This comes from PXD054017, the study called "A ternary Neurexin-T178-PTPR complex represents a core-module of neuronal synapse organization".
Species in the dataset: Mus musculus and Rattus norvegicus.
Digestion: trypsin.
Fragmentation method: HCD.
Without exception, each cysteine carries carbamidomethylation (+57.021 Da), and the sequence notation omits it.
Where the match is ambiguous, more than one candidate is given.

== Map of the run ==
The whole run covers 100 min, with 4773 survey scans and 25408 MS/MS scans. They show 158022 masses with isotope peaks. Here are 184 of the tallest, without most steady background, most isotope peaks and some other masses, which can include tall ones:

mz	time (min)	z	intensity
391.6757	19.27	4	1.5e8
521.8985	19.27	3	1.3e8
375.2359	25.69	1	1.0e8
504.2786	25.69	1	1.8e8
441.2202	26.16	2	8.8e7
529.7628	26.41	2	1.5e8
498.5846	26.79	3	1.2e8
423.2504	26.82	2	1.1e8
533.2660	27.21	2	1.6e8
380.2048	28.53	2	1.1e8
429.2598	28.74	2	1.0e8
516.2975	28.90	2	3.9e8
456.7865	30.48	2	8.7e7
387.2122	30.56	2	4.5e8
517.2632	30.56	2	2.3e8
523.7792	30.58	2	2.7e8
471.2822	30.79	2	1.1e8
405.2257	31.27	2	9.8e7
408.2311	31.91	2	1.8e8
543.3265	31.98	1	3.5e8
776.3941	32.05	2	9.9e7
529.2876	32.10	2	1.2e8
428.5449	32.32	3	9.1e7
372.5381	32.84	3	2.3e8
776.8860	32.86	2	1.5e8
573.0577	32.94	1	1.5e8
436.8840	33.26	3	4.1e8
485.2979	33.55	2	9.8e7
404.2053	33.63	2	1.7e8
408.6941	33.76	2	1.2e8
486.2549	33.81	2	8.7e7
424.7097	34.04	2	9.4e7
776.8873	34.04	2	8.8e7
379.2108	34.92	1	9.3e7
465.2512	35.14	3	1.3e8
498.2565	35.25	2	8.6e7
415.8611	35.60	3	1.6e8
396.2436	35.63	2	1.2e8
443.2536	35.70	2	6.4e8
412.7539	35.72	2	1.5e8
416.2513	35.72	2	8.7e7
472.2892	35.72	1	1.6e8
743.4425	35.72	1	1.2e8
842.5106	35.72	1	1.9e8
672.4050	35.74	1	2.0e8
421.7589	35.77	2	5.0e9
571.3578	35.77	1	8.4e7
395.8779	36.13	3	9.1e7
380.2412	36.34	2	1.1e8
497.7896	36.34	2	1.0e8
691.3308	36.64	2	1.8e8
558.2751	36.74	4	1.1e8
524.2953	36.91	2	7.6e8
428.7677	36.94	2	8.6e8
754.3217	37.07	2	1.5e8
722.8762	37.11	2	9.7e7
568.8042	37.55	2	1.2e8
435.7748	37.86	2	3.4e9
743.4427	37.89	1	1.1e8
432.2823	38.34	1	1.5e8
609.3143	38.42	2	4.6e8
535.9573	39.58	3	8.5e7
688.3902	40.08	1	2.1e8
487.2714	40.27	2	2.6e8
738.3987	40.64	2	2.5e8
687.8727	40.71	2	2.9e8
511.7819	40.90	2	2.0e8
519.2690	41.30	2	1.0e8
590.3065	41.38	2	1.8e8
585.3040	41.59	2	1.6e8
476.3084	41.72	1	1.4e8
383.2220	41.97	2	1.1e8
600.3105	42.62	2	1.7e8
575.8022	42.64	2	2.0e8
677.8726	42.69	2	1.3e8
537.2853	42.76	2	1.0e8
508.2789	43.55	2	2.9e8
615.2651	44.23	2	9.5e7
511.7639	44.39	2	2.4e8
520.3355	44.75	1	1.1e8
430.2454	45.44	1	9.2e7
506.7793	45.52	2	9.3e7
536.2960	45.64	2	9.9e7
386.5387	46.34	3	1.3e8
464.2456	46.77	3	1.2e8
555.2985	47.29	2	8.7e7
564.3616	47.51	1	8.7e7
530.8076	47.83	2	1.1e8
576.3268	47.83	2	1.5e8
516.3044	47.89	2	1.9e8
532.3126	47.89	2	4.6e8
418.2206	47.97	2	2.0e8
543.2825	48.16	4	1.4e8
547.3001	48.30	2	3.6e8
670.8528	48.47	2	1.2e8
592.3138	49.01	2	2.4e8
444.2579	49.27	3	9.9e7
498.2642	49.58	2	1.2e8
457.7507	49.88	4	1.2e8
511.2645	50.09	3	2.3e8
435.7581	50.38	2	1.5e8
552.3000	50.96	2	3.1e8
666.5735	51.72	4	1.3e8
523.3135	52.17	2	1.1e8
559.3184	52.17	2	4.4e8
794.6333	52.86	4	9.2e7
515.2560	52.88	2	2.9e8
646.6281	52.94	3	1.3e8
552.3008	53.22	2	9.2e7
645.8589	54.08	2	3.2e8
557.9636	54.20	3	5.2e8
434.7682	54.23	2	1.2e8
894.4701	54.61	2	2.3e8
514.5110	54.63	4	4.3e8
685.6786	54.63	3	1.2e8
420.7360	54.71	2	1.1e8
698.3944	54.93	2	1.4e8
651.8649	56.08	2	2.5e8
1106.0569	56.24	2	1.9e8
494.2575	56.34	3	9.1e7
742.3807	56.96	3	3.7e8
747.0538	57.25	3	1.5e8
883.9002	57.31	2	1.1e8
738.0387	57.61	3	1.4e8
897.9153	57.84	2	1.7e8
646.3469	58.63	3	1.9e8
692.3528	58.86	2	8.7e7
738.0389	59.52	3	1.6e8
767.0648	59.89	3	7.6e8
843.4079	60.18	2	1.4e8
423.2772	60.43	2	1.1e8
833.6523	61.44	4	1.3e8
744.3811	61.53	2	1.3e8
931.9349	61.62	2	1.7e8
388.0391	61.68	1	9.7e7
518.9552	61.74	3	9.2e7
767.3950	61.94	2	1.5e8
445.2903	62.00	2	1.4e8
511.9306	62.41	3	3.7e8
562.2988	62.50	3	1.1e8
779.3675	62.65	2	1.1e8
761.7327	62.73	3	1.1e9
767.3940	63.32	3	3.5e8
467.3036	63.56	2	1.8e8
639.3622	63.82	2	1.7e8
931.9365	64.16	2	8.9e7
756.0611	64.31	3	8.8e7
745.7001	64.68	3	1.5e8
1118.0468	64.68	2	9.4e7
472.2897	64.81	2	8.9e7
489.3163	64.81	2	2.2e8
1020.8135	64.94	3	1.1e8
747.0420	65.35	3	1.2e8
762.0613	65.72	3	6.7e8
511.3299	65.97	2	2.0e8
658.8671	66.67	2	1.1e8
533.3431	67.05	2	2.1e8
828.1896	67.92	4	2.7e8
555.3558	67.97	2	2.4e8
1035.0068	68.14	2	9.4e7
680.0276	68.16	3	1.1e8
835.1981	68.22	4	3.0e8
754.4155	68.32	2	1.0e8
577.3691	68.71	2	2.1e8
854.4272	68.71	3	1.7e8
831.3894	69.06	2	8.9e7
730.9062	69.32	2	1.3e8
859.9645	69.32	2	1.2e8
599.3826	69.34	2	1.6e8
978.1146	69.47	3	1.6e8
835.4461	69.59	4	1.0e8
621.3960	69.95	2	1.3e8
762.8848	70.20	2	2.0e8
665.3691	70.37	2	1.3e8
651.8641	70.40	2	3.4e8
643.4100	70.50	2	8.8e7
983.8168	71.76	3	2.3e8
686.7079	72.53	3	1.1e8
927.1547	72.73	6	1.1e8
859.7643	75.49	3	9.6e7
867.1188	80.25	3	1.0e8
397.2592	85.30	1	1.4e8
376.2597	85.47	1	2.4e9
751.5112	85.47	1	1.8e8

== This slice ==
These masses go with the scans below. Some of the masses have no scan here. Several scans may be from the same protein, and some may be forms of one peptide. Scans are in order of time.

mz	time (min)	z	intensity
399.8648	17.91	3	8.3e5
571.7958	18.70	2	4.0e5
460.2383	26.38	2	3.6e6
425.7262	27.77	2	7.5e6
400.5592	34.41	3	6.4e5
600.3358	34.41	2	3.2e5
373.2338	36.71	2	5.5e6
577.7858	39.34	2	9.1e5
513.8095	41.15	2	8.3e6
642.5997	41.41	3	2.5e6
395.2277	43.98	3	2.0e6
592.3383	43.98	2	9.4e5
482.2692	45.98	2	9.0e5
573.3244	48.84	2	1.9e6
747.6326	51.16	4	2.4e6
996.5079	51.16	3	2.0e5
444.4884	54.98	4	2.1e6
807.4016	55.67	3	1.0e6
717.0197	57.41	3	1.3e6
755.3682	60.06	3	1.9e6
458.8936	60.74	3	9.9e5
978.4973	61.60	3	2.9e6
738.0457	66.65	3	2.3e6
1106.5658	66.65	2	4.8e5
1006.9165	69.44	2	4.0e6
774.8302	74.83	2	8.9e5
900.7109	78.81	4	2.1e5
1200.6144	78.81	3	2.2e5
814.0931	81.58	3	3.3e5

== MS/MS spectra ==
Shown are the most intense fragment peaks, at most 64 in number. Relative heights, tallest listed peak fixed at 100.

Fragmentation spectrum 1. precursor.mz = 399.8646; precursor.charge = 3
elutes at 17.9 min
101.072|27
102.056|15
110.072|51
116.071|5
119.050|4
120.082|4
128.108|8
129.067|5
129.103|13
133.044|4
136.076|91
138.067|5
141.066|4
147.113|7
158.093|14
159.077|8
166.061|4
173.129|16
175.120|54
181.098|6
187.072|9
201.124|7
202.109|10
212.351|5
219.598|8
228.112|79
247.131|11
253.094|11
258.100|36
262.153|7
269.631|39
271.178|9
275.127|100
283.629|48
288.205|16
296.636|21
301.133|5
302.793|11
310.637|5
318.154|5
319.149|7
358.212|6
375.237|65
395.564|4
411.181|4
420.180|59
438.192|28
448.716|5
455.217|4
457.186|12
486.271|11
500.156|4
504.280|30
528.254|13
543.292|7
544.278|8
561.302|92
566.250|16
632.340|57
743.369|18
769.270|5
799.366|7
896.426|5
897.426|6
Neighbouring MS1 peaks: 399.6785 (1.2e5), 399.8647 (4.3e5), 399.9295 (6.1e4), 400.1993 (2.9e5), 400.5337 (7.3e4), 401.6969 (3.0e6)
Proposed peptide: HHYQAGESLR
Probability correct: 0.99
Protein: Seizure 6-like protein 2 (Sez6l2, Q4V9Z5, Mus musculus)
Identified fragments: 101.072 = imm Q, 102.056 = imm E, 110.072 = imm H, 129.067 = int AG, 136.076 = imm Y, 138.067 = b2^2, 158.093 = y1-NH3, 159.077 = int GE-CO, 173.129 = int SL-CO, 175.120 = y1, 187.072 = int GE, 201.124 = int SL, 219.598 = b3^2, 247.131 = a2, 271.178 = y2-NH3, 275.127 = b2, 283.629 = b4^2, 288.205 = y2, 301.133 = int HY, 310.637 = b5-NH3^2, 319.149 = b5^2, 358.212 = y3-NH3, 375.237 = y3, 420.180 = b3-H2O, 438.192 = b3, 486.271 = y4-H2O, 504.280 = y4, 543.292 = y5-H2O, 544.278 = y5-NH3, 561.302 = y5, 566.250 = b4, 632.340 = y6, 743.369 = y7-NH3

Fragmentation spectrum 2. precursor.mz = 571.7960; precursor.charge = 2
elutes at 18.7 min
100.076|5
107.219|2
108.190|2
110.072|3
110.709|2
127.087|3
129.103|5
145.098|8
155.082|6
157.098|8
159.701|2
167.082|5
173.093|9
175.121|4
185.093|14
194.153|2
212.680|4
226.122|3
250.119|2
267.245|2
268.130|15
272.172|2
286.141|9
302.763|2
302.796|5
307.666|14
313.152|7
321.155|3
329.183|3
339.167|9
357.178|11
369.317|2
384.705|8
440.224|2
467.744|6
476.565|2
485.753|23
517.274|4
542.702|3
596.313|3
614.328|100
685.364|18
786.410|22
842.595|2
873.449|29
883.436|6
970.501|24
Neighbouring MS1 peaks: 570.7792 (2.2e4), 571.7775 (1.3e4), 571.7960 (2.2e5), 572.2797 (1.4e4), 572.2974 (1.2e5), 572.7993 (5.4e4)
Proposed peptide: ATPSTAPGTSPR
Probability correct: 0.99
Protein: Arf-GAP with GTPase, ANK repeat and PH domain-containing protein 3 (Agap3, A0A0G2K2D4, Rattus norvegicus)
Identified fragments: 145.098 = a2, 155.082 = b2-H2O, 157.098 = int PS-CO, 167.082 = int PS-H2O, 173.093 = b2, 175.121 = y1, 185.093 = int PS, 268.130 = int TPS-H2O, 272.172 = y2, 286.141 = int TPS, 307.666 = y6^2, 329.183 = a4, 339.167 = b4-H2O, 357.178 = b4, 384.705 = y8-H2O^2, 485.753 = y10^2, 517.274 = y5, 596.313 = y6-H2O, 614.328 = y6, 685.364 = y7, 786.410 = y8, 873.449 = y9, 970.501 = y10

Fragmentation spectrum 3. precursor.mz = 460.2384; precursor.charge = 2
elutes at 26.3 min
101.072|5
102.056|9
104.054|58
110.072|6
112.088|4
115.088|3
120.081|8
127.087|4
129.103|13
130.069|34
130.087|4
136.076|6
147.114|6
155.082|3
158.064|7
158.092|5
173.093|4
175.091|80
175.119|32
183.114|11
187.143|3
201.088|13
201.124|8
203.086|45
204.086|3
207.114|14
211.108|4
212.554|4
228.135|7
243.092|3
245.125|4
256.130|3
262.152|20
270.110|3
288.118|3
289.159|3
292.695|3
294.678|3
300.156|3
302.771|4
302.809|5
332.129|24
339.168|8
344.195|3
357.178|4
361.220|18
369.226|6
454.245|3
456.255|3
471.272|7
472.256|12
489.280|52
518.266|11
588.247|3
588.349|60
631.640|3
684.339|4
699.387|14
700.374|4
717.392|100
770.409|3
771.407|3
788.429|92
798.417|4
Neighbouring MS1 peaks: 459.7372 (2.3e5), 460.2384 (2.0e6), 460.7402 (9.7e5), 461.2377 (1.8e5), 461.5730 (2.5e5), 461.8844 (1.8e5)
Proposed peptide: MAEVQVSR
Probability correct: 0.99
Protein: Teneurin-3 (Tenm3, Q9WTS6, Mus musculus)
Identified fragments: 101.072 = imm Q, 102.056 = imm E, 104.054 = imm M, 112.088 = imm R-NH3, 158.092 = y1-NH3, 173.093 = int AE-CO, 175.091 = a2, 175.119 = y1, 201.088 = int AE, 203.086 = b2, 228.135 = int VQ, 245.125 = y2-NH3, 262.152 = y2, 294.678 = y5^2, 300.156 = int AEV, 332.129 = b3, 339.168 = int EVQ-H2O, 344.195 = y3-NH3, 357.178 = int EVQ, 361.220 = y3, 471.272 = y4-H2O, 472.256 = y4-NH3, 489.280 = y4, 588.349 = y5, 699.387 = y6-H2O, 717.392 = y6, 771.407 = y7-NH3, 788.429 = y7

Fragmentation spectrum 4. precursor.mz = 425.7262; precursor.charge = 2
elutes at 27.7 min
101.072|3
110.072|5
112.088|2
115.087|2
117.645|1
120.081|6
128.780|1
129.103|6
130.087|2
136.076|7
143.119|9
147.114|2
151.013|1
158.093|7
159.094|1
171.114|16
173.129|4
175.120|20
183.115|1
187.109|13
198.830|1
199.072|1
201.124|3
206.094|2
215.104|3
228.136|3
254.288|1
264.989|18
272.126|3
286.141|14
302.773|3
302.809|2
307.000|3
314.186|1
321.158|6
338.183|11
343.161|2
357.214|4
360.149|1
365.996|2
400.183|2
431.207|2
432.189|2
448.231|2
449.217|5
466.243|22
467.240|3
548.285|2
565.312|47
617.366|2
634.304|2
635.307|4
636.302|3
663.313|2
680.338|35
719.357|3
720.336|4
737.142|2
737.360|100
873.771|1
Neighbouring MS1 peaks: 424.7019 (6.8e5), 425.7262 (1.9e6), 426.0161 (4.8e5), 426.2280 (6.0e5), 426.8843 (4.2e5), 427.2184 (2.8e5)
Proposed peptide: LGDVQYR
Probability correct: 0.99
Protein: Teneurin-3 (Tenm3, Q9WTS6, Mus musculus)
Identified fragments: 101.072 = imm Q, 112.088 = imm R-NH3, 136.076 = imm Y, 143.119 = a2, 158.093 = y1-NH3, 159.094 = y1-NH3 iso1, 171.114 = b2, 175.120 = y1, 187.109 = int DV-CO, 215.104 = int DV, 228.136 = int VQ, 272.126 = int GDV, 286.141 = b3, 321.158 = y2-NH3, 338.183 = y2, 343.161 = int DVQ, 400.183 = int GDVQ, 448.231 = y3-H2O, 449.217 = y3-NH3, 466.243 = y3, 548.285 = y4-NH3, 565.312 = y4, 663.313 = y5-NH3, 680.338 = y5, 719.357 = y6-H2O, 720.336 = y6-NH3, 737.360 = y6

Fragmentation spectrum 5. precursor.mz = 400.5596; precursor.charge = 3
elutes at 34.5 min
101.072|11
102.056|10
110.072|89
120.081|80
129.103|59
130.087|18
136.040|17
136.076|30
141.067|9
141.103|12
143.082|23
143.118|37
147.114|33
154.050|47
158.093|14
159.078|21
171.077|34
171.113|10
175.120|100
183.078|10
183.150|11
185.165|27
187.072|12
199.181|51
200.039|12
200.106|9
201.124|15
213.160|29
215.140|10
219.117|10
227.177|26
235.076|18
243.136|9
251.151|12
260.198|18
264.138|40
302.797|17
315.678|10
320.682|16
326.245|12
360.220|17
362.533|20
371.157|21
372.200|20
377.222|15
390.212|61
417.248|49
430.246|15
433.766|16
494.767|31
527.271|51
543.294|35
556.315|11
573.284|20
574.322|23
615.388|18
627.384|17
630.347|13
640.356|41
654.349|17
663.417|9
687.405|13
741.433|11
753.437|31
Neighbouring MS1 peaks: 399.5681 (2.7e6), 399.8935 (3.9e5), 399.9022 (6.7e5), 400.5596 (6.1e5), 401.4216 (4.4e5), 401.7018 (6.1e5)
Proposed peptide: SM[+15.9949]VLLLHSQR
Probability correct: 0.90
Not ruled out: SVM[+15.9949]LLLHSQR [0.10]
Protein: Teneurin-3 (Tenm3, Q9WTS6, Mus musculus)
Identified fragments (best match): 101.072 = imm Q, 110.072 = imm H, 158.093 = y1-NH3, 171.077 = b2-CH4SO, 175.120 = y1, 235.076 = b2, 264.138 = y4^2, 320.682 = y5^2, 326.245 = int VLL, 372.200 = y3-H2O, 377.222 = y6^2, 390.212 = y3, 433.766 = y7^2, 527.271 = y4, 640.356 = y5, 753.437 = y6

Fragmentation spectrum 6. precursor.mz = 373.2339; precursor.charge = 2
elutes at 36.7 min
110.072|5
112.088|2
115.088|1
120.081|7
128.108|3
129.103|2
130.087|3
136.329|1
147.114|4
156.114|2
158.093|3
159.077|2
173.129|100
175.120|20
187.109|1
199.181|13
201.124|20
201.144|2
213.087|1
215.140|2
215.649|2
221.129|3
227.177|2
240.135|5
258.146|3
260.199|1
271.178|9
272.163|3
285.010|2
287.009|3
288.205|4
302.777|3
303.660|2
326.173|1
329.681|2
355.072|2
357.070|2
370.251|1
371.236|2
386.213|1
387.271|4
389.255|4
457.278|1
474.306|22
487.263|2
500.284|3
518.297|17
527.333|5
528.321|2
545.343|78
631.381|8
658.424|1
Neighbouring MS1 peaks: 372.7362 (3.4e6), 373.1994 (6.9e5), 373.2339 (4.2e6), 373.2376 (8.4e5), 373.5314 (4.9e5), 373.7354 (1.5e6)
Proposed peptide: SLASVIR
Probability correct: 0.95
Protein: Teneurin-3 (Tenm3, Q9WTS6, Mus musculus)
Identified fragments: 112.088 = imm R-NH3, 158.093 = y1-NH3, 159.077 = int AS, 173.129 = a2, 175.120 = y1, 187.109 = int SV, 201.124 = b2, 240.135 = int ASV-H2O, 258.146 = int ASV, 271.178 = y2-NH3, 272.163 = b3, 288.205 = y2, 387.271 = y3, 457.278 = y4-NH3, 474.306 = y4, 527.333 = y5-H2O, 528.321 = y5-NH3, 545.343 = y5, 658.424 = y6

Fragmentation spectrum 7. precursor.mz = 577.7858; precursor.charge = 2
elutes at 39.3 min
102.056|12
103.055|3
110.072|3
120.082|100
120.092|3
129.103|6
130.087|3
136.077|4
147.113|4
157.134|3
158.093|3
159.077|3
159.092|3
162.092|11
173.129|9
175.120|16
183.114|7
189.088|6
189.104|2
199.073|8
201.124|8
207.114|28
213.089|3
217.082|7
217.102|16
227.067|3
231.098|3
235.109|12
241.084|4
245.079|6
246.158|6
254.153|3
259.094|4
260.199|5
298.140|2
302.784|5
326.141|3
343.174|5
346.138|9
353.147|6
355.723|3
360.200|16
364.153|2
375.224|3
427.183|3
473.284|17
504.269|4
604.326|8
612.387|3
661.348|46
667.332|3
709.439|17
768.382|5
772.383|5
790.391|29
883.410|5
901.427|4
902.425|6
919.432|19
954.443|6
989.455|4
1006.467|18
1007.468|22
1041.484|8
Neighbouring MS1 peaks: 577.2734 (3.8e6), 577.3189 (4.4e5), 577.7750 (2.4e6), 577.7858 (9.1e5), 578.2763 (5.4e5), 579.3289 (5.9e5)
Proposed peptide: LSADTYEDLK
Probability correct: 0.90
Protein: C-Maf-inducing protein (Cmip, Q9D486, Mus musculus)
Identified fragments: 102.056 = imm E, 129.103 = y1-H2O, 130.087 = y1-NH3, 136.077 = imm Y, 147.113 = y1, 173.129 = a2, 183.114 = b2-H2O, 201.124 = b2, 254.153 = b3-H2O, 260.199 = y2, 375.224 = y3, 504.269 = y4, 667.332 = y5, 768.382 = y6, 883.410 = y7, 954.443 = y8, 1041.484 = y9
Probable second peptide in the scan: FSEEGMINAR (2+), giving 175.120 = y1, 235.109 = b2, 246.158 = y2, 360.200 = y3, 364.153 = b3, 473.284 = y4, 604.326 = y5, 661.348 = y6, 790.391 = y7, 919.432 = y8, 1006.467 = y9

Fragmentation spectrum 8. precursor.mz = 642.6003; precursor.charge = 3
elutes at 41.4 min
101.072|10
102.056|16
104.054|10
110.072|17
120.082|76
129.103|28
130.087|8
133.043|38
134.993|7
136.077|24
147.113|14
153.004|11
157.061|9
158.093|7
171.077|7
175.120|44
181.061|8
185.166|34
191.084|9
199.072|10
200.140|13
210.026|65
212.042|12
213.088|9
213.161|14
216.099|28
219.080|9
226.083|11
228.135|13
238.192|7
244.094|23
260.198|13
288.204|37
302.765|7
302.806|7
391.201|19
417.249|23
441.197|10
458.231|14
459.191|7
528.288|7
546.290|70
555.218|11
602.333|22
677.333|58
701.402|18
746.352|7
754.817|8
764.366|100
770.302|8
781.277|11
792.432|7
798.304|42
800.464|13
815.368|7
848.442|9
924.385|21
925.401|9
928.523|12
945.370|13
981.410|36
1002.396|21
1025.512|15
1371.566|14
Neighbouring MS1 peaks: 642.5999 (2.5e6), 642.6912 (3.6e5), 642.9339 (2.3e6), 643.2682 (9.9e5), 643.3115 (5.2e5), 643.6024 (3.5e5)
Proposed peptide: NESSHGGEFGCSMEELR
Probability correct: 0.99
Protein: Plasma membrane calcium-transporting ATPase 2 (Atp2b2, P11506, Rattus norvegicus)
Identified fragments: 102.056 = imm E, 104.054 = imm M, 110.072 = imm H, 120.082 = imm F, 133.043 = imm C(cam), 158.093 = y1-NH3, 175.120 = y1, 191.084 = int SM-CO, 216.099 = a2, 219.080 = int SM, 226.083 = b2-H2O, 244.094 = b2, 288.204 = y2, 417.249 = y3, 546.290 = y4, 555.218 = b5, 677.333 = y5, 746.352 = y6-H2O, 754.817 = y13^2, 764.366 = y6, 781.277 = b8-NH3, 798.304 = b8, 924.385 = y7, 945.370 = b9, 981.410 = y8, 1002.396 = b10, 1371.566 = y12

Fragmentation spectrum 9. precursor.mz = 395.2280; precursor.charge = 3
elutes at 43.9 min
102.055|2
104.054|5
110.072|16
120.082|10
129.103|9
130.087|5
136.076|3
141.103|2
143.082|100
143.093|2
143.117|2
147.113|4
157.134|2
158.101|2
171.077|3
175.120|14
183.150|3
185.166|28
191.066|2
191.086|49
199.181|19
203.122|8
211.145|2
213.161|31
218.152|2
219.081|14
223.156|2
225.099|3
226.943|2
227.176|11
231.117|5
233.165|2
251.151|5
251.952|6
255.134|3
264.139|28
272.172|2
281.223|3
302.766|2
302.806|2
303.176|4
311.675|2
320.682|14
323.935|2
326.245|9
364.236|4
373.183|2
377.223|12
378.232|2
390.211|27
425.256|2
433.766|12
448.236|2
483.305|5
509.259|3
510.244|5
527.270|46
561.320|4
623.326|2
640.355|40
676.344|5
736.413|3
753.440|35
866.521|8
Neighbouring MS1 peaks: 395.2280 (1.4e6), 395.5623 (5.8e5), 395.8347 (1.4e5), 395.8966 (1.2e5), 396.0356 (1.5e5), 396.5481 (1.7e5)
Compared with scan 5, the neutral mass is about 15.99 Da lighter. Shared peaks include that scan's y3, y4, y4^2, y5, y5^2, y6, y6^2 and y7^2. Moved by the same mass: that scan's b2 to 219.081.
Proposed peptide: SMVLLLHSQR
Probability correct: 0.99
Protein: Teneurin-3 (Tenm3, Q9WTS6, Mus musculus)
Identified fragments: 104.054 = imm M, 110.072 = imm H, 175.120 = y1, 185.166 = int VL-CO, 191.086 = a2, 199.181 = int LL-CO, 203.122 = int MV-CO, 213.161 = int VL, 219.081 = b2, 223.156 = int LH-CO, 225.099 = int HS, 227.176 = int LL, 231.117 = int MV, 251.151 = int LH, 255.134 = y4-H2O^2, 264.139 = y4^2, 303.176 = y2, 311.675 = y5-H2O^2, 320.682 = y5^2, 326.245 = int VLL, 364.236 = int LLH, 373.183 = y3-NH3, 377.223 = y6^2, 390.211 = y3, 425.256 = y7-NH3^2, 433.766 = y7^2, 483.305 = y8^2, 509.259 = y4-H2O, 510.244 = y4-NH3, 527.270 = y4, 623.326 = y5-NH3, 640.355 = y5, 736.413 = y6-NH3, 753.440 = y6, 866.521 = y7

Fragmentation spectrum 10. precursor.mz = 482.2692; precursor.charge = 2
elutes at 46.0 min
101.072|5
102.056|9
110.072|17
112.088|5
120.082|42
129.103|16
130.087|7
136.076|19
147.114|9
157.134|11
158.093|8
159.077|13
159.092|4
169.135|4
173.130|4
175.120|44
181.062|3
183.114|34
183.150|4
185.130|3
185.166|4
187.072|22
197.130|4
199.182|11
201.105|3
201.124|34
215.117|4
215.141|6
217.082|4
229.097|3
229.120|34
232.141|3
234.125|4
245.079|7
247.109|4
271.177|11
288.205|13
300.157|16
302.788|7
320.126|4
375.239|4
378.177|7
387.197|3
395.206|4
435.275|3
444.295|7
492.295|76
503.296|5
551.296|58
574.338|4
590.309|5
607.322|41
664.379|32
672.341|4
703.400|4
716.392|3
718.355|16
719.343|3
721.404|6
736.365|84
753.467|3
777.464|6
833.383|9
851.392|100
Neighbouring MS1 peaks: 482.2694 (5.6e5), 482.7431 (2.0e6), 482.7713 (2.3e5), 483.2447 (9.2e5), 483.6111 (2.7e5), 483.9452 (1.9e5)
Proposed peptide: DALIGVYGR
Probability correct: 0.99
Protein: Teneurin-3 (Tenm3, Q9WTS6, Mus musculus)
Identified fragments: 112.088 = imm R-NH3, 136.076 = imm Y, 158.093 = y1-NH3, 159.077 = a2, 175.120 = y1, 187.072 = b2, 215.117 = y2-NH3, 232.141 = y2, 300.157 = b3, 378.177 = y3-NH3, 395.206 = y3, 551.296 = y5, 664.379 = y6, 777.464 = y7
Probable second peptide in the scan: LDEDGFLR (2+), giving 229.120 = b2, 288.205 = y2, 435.275 = y3, 492.295 = y4, 607.322 = y5, 736.365 = y6, 851.392 = y7

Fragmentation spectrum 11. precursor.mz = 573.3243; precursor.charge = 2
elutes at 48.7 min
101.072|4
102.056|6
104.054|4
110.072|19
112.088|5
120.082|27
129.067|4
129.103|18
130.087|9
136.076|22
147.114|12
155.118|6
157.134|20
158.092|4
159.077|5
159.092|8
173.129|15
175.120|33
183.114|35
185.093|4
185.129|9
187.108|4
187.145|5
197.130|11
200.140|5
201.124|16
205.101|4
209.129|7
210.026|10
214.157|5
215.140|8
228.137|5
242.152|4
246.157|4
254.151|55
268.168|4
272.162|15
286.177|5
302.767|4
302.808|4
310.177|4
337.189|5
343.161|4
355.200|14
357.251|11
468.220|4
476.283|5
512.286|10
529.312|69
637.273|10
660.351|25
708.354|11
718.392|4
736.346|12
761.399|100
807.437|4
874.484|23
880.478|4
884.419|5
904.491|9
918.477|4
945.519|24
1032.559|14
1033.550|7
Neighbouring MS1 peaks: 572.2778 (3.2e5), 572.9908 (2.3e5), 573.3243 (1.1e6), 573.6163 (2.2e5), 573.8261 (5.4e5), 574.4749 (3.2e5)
Proposed peptide: LSAITMPSVAR
Probability correct: 0.99
Protein: Teneurin-3 (Tenm3, Q9WTS6, Mus musculus)
Identified fragments: 104.054 = imm M, 112.088 = imm R-NH3, 157.134 = int AI-CO, 158.092 = y1-NH3, 159.077 = int SA, 173.129 = a2, 175.120 = y1, 183.114 = b2-H2O, 185.093 = int PS, 185.129 = int AI, 187.108 = int SV, 187.145 = int IT-CO, 197.130 = int IT-H2O, 201.124 = b2, 215.140 = int IT, 246.157 = y2, 254.151 = b3-H2O, 268.168 = int AIT-H2O, 272.162 = b3, 286.177 = int AIT, 355.200 = int PSVA, 512.286 = y5-NH3, 529.312 = y5, 660.351 = y6, 761.399 = y7, 874.484 = y8, 945.519 = y9, 1032.559 = y10

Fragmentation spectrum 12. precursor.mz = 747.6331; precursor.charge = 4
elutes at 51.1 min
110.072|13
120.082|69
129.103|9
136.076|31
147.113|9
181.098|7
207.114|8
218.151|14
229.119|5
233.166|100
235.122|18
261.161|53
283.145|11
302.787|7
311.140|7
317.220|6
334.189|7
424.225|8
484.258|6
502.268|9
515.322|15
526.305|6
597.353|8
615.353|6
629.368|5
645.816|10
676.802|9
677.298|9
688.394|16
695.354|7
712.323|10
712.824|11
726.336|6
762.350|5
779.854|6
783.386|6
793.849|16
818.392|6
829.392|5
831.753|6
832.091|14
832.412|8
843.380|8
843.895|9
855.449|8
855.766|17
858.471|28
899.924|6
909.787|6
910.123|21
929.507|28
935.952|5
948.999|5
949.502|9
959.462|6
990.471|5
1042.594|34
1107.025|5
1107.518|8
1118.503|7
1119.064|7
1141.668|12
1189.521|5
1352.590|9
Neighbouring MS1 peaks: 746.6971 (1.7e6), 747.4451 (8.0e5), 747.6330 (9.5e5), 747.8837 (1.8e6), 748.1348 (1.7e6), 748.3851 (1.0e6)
Proposed peptide: IFYASGLDSHYQTEPHVLAGTANPTVAK
Probability correct: 0.99
Protein: Teneurin-3 (Tenm3, Q9WTS6, Mus musculus)
Identified fragments: 110.072 = imm H, 120.082 = imm F, 129.103 = y1-H2O, 136.076 = imm Y, 147.113 = y1, 218.151 = y2, 229.119 = int LD, 233.166 = a2, 235.122 = int PH, 261.161 = b2, 283.145 = int FY-CO, 311.140 = int FY, 317.220 = y3, 334.189 = int PHV, 424.225 = b3, 515.322 = y5, 629.368 = y6, 688.394 = y14^2, 831.753 = y24^3, 832.091 = y24^3 iso1, 858.471 = y9, 909.787 = y26^3, 929.507 = y10, 948.999 = y18^2, 949.502 = y18^2 iso1, 1042.594 = y11, 1141.668 = y12

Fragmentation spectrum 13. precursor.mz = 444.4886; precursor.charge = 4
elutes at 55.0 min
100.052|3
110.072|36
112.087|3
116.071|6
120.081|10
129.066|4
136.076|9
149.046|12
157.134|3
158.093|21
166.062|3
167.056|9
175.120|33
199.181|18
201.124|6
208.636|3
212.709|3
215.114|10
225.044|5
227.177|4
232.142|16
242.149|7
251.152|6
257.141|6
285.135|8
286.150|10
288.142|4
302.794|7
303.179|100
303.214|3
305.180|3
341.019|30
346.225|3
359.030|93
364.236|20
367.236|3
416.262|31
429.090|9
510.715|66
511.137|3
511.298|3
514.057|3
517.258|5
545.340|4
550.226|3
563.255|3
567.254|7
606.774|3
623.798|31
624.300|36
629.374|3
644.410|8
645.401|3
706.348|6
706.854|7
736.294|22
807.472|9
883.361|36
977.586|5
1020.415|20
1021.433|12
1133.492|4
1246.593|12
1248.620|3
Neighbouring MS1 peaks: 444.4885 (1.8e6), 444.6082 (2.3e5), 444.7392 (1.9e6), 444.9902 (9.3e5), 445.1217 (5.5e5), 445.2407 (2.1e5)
Proposed peptide: LIHFGERDYDILAGR
Probability correct: 0.99
Protein: Teneurin-3 (Tenm3, Q9WTS6, Mus musculus)
Identified fragments: 110.072 = imm H, 112.087 = imm R-NH3, 120.081 = imm F, 129.066 = int AG, 136.076 = imm Y, 158.093 = y1-NH3, 175.120 = y1, 199.181 = a2, 208.636 = y4^2, 215.114 = y2-NH3, 227.177 = b2, 232.142 = y2, 242.149 = int LAG, 251.152 = int IH, 257.141 = int HF-CO, 285.135 = int HF, 286.150 = y3-NH3, 303.179 = y3, 346.225 = b3-H2O, 364.236 = b3, 416.262 = y4, 550.226 = int RDYD, 623.798 = b10^2, 624.300 = b10^2 iso1, 706.348 = y12^2, 706.854 = y12^2 iso1, 1246.593 = b10

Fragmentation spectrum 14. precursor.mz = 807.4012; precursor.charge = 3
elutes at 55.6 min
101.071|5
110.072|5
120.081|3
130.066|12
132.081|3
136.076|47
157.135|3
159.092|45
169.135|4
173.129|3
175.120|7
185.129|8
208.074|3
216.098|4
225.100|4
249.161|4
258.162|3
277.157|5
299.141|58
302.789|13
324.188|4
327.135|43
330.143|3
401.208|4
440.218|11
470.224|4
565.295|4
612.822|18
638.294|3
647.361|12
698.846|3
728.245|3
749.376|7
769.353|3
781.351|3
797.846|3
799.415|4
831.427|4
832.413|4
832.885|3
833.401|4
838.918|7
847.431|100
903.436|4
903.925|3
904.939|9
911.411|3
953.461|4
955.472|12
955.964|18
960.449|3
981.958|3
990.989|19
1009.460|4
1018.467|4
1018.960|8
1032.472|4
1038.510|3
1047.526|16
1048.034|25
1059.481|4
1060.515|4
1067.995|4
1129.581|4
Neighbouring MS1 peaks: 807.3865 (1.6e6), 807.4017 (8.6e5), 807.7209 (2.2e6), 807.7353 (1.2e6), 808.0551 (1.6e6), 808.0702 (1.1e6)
Proposed peptide: YYLATDPVTGDLYVSDTNTRR
Probability correct: 0.99
Protein: Teneurin-3 (Tenm3, Q9WTS6, Mus musculus)
Identified fragments: 136.076 = imm Y, 157.135 = int LA-CO, 175.120 = y1, 185.129 = int LA, 216.098 = int TN, 249.161 = int YL-CO, 277.157 = int YL, 299.141 = a2, 324.188 = y5^2, 327.135 = b2, 401.208 = int LATD, 440.218 = b3, 470.224 = int PVTGD, 612.822 = y10^2, 647.361 = y5, 698.846 = y12^2, 749.376 = y13^2, 838.918 = y15-NH3^2, 847.431 = y15^2, 904.939 = y16^2, 955.472 = y17^2, 990.989 = y18^2, 1038.510 = y19-H2O^2, 1047.526 = y19^2, 1048.034 = y19^2 iso1

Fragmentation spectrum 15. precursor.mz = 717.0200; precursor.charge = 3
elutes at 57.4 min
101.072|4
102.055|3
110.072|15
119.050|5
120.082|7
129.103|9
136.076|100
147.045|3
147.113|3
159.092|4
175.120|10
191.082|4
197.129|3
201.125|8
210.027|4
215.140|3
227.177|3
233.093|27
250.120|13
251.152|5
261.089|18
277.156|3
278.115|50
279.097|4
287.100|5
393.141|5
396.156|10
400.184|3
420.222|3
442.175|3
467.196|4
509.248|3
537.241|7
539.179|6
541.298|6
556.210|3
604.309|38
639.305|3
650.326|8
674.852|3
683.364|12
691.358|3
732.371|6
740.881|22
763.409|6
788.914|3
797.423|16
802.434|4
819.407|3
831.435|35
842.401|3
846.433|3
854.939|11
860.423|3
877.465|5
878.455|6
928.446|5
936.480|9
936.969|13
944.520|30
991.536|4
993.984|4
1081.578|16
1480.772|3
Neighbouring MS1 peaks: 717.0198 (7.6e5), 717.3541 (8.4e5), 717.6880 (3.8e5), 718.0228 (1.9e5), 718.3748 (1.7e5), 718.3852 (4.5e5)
Proposed peptide: YNYDLN[+0.9840]GNLHLLNPSSSAR
Probability correct: 0.98
Protein: Teneurin-3 (Tenm3, Q9WTS6, Mus musculus)
Identified fragments: 110.072 = imm H, 136.076 = imm Y, 175.120 = y1, 227.177 = int LL, 250.120 = a2, 251.152 = int LH, 261.089 = b2-NH3, 278.115 = b2, 279.097 = int YD, 287.100 = int N[+0.9840]GN, 393.141 = int NYD, 400.184 = int LN[+0.9840]GN, 420.222 = y4, 539.179 = b4-NH3, 541.298 = y10^2, 556.210 = b4, 604.309 = y6, 674.852 = y13-NH3^2, 683.364 = y13^2, 732.371 = y14-NH3^2, 740.881 = y14^2, 788.914 = y15-NH3^2, 797.423 = y15^2, 831.435 = y8, 846.433 = y16-NH3^2, 854.939 = y16^2, 936.480 = y17^2, 944.520 = y9, 1081.578 = y10, 1480.772 = y14

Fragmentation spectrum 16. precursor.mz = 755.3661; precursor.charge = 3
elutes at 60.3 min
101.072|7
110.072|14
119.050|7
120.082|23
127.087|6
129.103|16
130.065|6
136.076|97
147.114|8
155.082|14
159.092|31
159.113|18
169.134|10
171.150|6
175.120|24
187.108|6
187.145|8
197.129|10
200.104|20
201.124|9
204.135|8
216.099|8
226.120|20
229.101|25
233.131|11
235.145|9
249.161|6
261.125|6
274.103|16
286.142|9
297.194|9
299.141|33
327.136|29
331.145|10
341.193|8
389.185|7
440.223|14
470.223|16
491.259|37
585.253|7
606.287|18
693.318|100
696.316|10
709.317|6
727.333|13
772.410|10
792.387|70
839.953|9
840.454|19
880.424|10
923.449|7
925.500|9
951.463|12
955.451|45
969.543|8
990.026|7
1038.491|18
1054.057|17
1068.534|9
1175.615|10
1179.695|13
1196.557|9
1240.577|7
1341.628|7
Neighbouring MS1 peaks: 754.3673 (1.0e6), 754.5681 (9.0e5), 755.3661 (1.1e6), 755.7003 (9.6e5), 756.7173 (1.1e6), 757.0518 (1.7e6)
Compared with scan 14, this peptide measures about 156.11 Da lighter. Shared peaks include that scan's b2, b3 and y1. Shifted by that mass: that scan's y5 to 491.259 (y4 here).
Proposed peptide: YYLATDPVTGDLYVSDTNTR
Probability correct: 0.99
Protein: Teneurin-3 (Tenm3, Q9WTS6, Mus musculus)
Identified fragments: 136.076 = imm Y, 159.113 = int VS-CO, 169.134 = int PV-CO, 175.120 = y1, 187.108 = int VS, 197.129 = int PV, 201.124 = int VT, 216.099 = int TN, 274.103 = int TGD, 286.142 = int GDL, 299.141 = a2, 327.136 = b2, 440.223 = b3, 470.223 = int PVTGD, 491.259 = y4, 606.287 = y5, 693.318 = y6, 709.317 = b6-H2O, 727.333 = b6, 792.387 = y7, 923.449 = b8, 955.451 = y8, 1068.534 = y9, 1196.557 = b11, 1240.577 = y11, 1341.628 = y12

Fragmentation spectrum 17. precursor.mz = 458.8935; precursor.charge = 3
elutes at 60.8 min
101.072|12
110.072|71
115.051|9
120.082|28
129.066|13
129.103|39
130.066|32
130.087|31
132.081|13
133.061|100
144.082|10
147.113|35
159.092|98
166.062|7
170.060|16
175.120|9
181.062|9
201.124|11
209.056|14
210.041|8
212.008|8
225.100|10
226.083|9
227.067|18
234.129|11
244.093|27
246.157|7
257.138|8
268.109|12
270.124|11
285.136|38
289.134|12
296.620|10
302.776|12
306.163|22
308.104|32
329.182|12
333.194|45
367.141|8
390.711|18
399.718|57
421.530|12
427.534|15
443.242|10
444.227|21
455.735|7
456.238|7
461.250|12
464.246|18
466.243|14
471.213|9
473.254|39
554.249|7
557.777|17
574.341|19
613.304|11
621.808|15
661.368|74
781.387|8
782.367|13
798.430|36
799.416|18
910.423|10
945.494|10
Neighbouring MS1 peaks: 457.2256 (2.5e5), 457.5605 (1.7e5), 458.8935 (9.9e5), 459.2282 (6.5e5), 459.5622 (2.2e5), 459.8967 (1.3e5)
Proposed peptide: DQWFHSLQWK
Probability correct: 0.99
Protein: C-Maf-inducing protein (Cmip, Q9D486, Mus musculus)
Identified fragments: 101.072 = imm Q, 110.072 = imm H, 120.082 = imm F, 129.103 = y1-H2O, 130.087 = y1-NH3, 147.113 = y1, 159.092 = imm W, 201.124 = int SL, 225.100 = int HS, 226.083 = b2-H2O, 227.067 = b2-NH3, 244.093 = b2, 285.136 = int FH, 329.182 = int SLQ, 333.194 = y2, 390.711 = y6-H2O^2, 399.718 = y6^2, 443.242 = y3-H2O, 444.227 = y3-NH3, 461.250 = y3, 464.246 = y7-H2O^2, 466.243 = int HSLQ, 471.213 = int WFH, 473.254 = y7^2, 557.777 = y8-NH3^2, 574.341 = y4, 621.808 = y9-NH3^2, 661.368 = y5, 798.430 = y6, 945.494 = y7

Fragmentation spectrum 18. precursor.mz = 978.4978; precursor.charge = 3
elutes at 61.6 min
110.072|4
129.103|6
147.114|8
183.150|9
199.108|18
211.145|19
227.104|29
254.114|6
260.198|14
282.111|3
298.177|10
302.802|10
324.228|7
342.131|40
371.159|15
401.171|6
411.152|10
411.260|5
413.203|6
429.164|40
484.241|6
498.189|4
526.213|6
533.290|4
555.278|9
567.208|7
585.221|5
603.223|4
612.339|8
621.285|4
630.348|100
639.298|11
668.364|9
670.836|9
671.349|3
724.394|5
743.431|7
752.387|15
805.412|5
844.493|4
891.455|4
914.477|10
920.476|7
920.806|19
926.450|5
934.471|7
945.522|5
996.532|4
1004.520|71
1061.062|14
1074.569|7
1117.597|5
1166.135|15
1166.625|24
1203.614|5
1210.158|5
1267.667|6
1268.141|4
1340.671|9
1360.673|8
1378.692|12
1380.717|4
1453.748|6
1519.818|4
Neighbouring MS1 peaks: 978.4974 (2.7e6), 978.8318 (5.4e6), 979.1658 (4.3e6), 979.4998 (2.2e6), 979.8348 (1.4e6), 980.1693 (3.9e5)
Proposed peptide: SSPEDSPIIPETQVLHEETTIPGTDLK
Probability correct: 0.99
Protein: Teneurin-3 (Tenm3, Q9WTS6, Mus musculus)
Identified fragments: 110.072 = imm H, 129.103 = y1-H2O, 147.114 = y1, 183.150 = int PI-CO, 199.108 = int PE-CO, 211.145 = int PI, 227.104 = int PE, 254.114 = b3-H2O, 260.198 = y2, 298.177 = int SPI, 324.228 = int PII, 342.131 = int PED, 371.159 = int PGTD, 401.171 = b4, 411.260 = int SPII, 413.203 = int DSPI, 429.164 = int SPED, 484.241 = int PGTDL, 498.189 = b5-H2O, 526.213 = int PEDSP, 533.290 = y5, 555.278 = int PETQV, 585.221 = b6-H2O, 603.223 = b6, 612.339 = y6-H2O, 630.348 = y6, 639.298 = int PEDSPI, 668.364 = int PETQVL, 670.836 = y12^2, 743.431 = y7, 844.493 = y8, 891.455 = y16^2, 920.476 = y25^3, 920.806 = y25^3 iso1, 926.450 = b9, 945.522 = y9, 1004.520 = y18^2, 1061.062 = y19^2, 1074.569 = y10, 1117.597 = y20^2, 1166.135 = y21^2, 1203.614 = y11, 1340.671 = y12, 1453.748 = y13

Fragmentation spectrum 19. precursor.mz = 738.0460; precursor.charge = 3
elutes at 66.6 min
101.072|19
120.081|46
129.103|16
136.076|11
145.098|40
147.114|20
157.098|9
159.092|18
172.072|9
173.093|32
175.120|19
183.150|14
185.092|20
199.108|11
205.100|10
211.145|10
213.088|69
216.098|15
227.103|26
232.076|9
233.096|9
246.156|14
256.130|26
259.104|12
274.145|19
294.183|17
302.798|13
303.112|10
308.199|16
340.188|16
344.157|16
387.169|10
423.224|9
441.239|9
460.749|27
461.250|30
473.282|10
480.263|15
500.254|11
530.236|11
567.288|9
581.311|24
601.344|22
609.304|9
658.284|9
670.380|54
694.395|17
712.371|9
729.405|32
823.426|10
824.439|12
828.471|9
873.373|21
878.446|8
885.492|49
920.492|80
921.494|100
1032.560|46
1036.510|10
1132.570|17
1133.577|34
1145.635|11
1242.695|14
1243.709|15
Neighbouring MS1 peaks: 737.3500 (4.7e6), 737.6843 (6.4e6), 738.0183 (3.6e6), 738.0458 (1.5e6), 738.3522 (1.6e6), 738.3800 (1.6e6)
Proposed peptide: SQQWEDVPPIFGVQQQVAR
Probability correct: 0.99
Protein: Teneurin-3 (Tenm3, Q9WTS6, Mus musculus)
Identified fragments: 101.072 = imm Q, 120.081 = imm F, 159.092 = imm W, 175.120 = y1, 216.098 = b2, 246.156 = y2, 308.199 = int PPI, 344.157 = b3, 473.282 = y4, 530.236 = b4, 601.344 = y5, 670.380 = y12^2, 712.371 = y6-NH3, 729.405 = y6, 828.471 = y7, 873.373 = b7, 885.492 = y8, 1032.560 = y9, 1145.635 = y10, 1242.695 = y11, 1243.709 = y11 iso1
Probable second peptide in the scan: TATMLCAASGNPDPEITWFK (3+), giving 147.114 = y1, 173.093 = b2, 294.183 = y2, 480.263 = y3, 581.311 = y4, 694.395 = y5, 920.492 = y7, 1132.570 = y9

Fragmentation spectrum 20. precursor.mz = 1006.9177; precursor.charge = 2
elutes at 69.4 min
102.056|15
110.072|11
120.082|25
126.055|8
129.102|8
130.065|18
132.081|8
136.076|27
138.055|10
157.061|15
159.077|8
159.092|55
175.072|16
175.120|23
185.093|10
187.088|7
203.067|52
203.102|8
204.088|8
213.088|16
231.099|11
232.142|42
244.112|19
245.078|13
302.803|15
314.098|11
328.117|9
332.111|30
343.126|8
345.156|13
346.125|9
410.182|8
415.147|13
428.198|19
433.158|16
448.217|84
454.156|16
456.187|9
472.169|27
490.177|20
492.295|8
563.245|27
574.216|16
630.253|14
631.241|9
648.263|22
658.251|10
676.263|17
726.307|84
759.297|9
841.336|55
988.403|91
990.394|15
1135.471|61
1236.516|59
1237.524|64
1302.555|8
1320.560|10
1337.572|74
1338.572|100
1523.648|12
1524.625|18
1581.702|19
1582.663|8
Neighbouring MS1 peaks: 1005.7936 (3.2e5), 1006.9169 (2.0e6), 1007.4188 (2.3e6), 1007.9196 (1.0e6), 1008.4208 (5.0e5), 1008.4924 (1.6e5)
Proposed peptide: SDETGWTTFFDYDSEGR
Probability correct: 0.99
Protein: Teneurin-3 (Tenm3, Q9WTS6, Mus musculus)
Identified fragments: 102.056 = imm E, 120.082 = imm F, 136.076 = imm Y, 159.077 = int TG, 159.092 = imm W, 175.072 = a2, 175.120 = y1, 185.093 = int TT-H2O, 203.067 = b2, 203.102 = int TT, 213.088 = int ET-H2O, 231.099 = int ET, 232.142 = y2, 245.078 = int DE, 314.098 = b3-H2O, 328.117 = int DET-H2O, 332.111 = b3, 345.156 = int TGW, 346.125 = int DET, 415.147 = b4-H2O, 433.158 = b4, 448.217 = y4, 472.169 = b5-H2O, 490.177 = b5, 563.245 = y5, 648.263 = a6, 658.251 = b6-H2O, 676.263 = b6, 726.307 = y6, 759.297 = b7-H2O, 841.336 = y7, 988.403 = y8, 1135.471 = y9, 1236.516 = y10, 1237.524 = y10 iso1, 1337.572 = y11, 1338.572 = y11 iso1, 1523.648 = y12

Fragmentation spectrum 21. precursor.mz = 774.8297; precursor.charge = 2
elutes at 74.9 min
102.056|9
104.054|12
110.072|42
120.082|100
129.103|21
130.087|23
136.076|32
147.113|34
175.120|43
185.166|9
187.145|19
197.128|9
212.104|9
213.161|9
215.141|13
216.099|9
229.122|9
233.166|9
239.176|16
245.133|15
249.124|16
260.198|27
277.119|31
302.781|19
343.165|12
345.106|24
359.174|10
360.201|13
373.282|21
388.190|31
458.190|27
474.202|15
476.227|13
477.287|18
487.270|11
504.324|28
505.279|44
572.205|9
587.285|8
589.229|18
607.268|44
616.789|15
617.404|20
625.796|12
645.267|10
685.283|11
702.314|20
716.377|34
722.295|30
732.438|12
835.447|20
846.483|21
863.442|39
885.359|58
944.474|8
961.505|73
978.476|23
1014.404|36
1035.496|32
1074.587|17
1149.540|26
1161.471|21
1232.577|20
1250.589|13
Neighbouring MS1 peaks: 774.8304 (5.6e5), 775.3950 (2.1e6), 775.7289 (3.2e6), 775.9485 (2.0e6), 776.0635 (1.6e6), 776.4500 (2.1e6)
Proposed peptide: [-17.0265]-QYIFEYDMWDR
Probability correct: 0.99
Protein: Teneurin-3 (Tenm3, Q9WTS6, Mus musculus)
Identified fragments: 102.056 = imm E, 104.054 = imm M, 120.082 = imm F, 136.076 = imm Y, 175.120 = y1, 388.190 = b3, 476.227 = y3, 607.268 = y4, 722.295 = y5, 885.359 = y6, 1014.404 = y7, 1161.471 = y8

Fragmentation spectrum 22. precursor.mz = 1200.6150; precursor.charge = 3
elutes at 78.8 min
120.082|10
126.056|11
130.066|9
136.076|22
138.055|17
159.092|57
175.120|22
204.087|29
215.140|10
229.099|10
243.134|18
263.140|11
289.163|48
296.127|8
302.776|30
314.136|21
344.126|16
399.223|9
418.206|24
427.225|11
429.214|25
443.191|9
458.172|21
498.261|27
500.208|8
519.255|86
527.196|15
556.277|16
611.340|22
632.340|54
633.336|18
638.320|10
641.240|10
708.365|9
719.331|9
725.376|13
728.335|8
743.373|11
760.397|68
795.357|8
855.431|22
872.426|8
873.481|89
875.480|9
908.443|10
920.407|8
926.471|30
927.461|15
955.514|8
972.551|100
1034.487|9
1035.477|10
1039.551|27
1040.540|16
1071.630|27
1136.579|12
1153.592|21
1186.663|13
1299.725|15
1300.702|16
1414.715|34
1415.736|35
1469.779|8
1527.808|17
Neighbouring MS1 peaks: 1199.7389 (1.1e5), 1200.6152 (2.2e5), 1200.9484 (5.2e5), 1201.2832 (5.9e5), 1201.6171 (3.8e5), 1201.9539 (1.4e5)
Proposed peptide: LEWPTDLAINPMDNSIYVLDNNVVLQITENR
Probability correct: 0.99
Protein: Teneurin-3 (Tenm3, Q9WTS6, Mus musculus)
Identified fragments: 136.076 = imm Y, 159.092 = imm W, 175.120 = y1, 215.140 = a2, 243.134 = b2, 263.140 = int YV, 289.163 = y2, 296.127 = int PTD-H2O, 314.136 = int PTD, 418.206 = y3, 429.214 = b3, 443.191 = int DNNV, 458.172 = int NPMD, 498.261 = int PTDLA, 519.255 = y4, 611.340 = int PTDLAI, 632.340 = y5, 743.373 = y6-NH3, 760.397 = y6, 855.431 = b7, 873.481 = y7, 908.443 = b8-H2O, 926.471 = b8, 955.514 = y8-NH3, 972.551 = y8, 1039.551 = b9, 1071.630 = y9, 1136.579 = b10-NH3, 1153.592 = b10, 1414.715 = y12, 1527.808 = y13

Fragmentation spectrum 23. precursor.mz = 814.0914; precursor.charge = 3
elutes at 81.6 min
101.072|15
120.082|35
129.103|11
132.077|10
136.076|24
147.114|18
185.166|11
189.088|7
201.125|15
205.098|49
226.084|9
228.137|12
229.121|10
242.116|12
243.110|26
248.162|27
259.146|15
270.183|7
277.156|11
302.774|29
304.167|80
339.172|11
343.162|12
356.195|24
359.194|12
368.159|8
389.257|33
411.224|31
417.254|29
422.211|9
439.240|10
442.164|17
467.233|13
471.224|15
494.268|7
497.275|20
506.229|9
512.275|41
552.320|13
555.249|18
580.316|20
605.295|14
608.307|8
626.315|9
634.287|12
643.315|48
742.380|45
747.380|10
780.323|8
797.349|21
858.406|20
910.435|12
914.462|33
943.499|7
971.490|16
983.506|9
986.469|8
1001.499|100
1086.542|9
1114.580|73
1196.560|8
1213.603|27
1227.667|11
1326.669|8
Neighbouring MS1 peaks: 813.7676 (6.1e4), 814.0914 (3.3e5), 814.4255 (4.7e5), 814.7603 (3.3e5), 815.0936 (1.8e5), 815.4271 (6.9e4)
Proposed peptide: FGVIYYDINQIISTAVMTYTK
Probability correct: 0.99
Protein: Teneurin-3 (Tenm3, Q9WTS6, Mus musculus)
Identified fragments: 101.072 = imm Q, 120.082 = imm F, 129.103 = y1-H2O, 136.076 = imm Y, 147.114 = y1, 189.088 = int ST, 201.125 = int IS, 205.098 = b2, 228.137 = int IN, 229.121 = int DI, 243.110 = int NQ, 248.162 = y2, 270.183 = int GVI, 277.156 = int IY, 304.167 = b3, 343.162 = int DIN, 356.195 = int INQ, 359.194 = int STAV, 389.257 = a4, 411.224 = y3, 417.254 = b4, 442.164 = int YYD, 471.224 = int DINQ, 494.268 = y4-H2O, 506.229 = int YDIN, 512.275 = y4, 552.320 = a5, 555.249 = int IYYD, 580.316 = b5, 643.315 = y5, 742.380 = y6, 858.406 = b7, 914.462 = y8, 943.499 = a8, 971.490 = b8, 1001.499 = y9, 1114.580 = y10, 1196.560 = b10-NH3, 1213.603 = b10, 1227.667 = y11, 1326.669 = b11

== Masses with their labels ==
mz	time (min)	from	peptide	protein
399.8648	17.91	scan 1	HHYQAGESLR	Sez6l2
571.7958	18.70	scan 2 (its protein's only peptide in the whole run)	ATPSTAPGTSPR	Agap3 (rests on one peptide)
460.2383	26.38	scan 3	MAEVQVSR	Tenm3
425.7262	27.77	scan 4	LGDVQYR	Tenm3
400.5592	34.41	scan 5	SM[+15.9949]VLLLHSQR	Tenm3
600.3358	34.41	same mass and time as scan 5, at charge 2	SM[+15.9949]VLLLHSQR	Tenm3
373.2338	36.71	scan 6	SLASVIR	Tenm3
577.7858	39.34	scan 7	LSADTYEDLK	Cmip
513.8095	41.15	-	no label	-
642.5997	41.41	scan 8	NESSHGGEFGCSMEELR	Atp2b2
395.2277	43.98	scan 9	SMVLLLHSQR	Tenm3
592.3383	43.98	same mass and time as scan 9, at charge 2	SMVLLLHSQR	Tenm3
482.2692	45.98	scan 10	DALIGVYGR	Tenm3
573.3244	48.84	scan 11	LSAITMPSVAR	Tenm3
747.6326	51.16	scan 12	IFYASGLDSHYQTEPHVLAGTANPTVAK	Tenm3
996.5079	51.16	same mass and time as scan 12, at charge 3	IFYASGLDSHYQTEPHVLAGTANPTVAK	Tenm3
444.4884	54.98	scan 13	LIHFGERDYDILAGR	Tenm3
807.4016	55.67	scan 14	YYLATDPVTGDLYVSDTNTRR	Tenm3
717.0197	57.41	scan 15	YNYDLN[+0.9840]GNLHLLNPSSSAR	Tenm3
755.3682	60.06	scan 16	YYLATDPVTGDLYVSDTNTR	Tenm3
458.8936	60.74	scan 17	DQWFHSLQWK	Cmip
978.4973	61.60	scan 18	SSPEDSPIIPETQVLHEETTIPGTDLK	Tenm3
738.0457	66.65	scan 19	SQQWEDVPPIFGVQQQVAR	Tenm3
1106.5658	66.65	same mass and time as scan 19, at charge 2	SQQWEDVPPIFGVQQQVAR	Tenm3
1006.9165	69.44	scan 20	SDETGWTTFFDYDSEGR	Tenm3
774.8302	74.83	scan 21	[-17.0265]-QYIFEYDMWDR	Tenm3
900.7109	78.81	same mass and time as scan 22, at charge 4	LEWPTDLAINPMDNSIYVLDNNVVLQITENR	Tenm3
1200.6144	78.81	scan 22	LEWPTDLAINPMDNSIYVLDNNVVLQITENR	Tenm3
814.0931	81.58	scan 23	FGVIYYDINQIISTAVMTYTK	Tenm3

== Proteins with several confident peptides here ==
- Scans 3, 4, 5, 6, 9, 10, 11, 12, 13, 14, 15, 16, 18, 19, 20, 21, 22 and 23: 17 peptides of Teneurin-3 (Tenm3, Q9WTS6, Mus musculus). These scans cover residues 425-433, 871-877, 986-1012, 1233-1253, 1358-1388, 1637-1653, 1722-1749, 1884-1915, 2075-2095, 2167-2185, 2200-2206, 2365-2379, 2457-2475 and 2486-2493 of its 2715 residues.
- Scans 7 and 17: 2 peptides of C-Maf-inducing protein (Cmip, Q9D486, Mus musculus). These scans cover residues 150-159 and 747-756 of its 773 residues.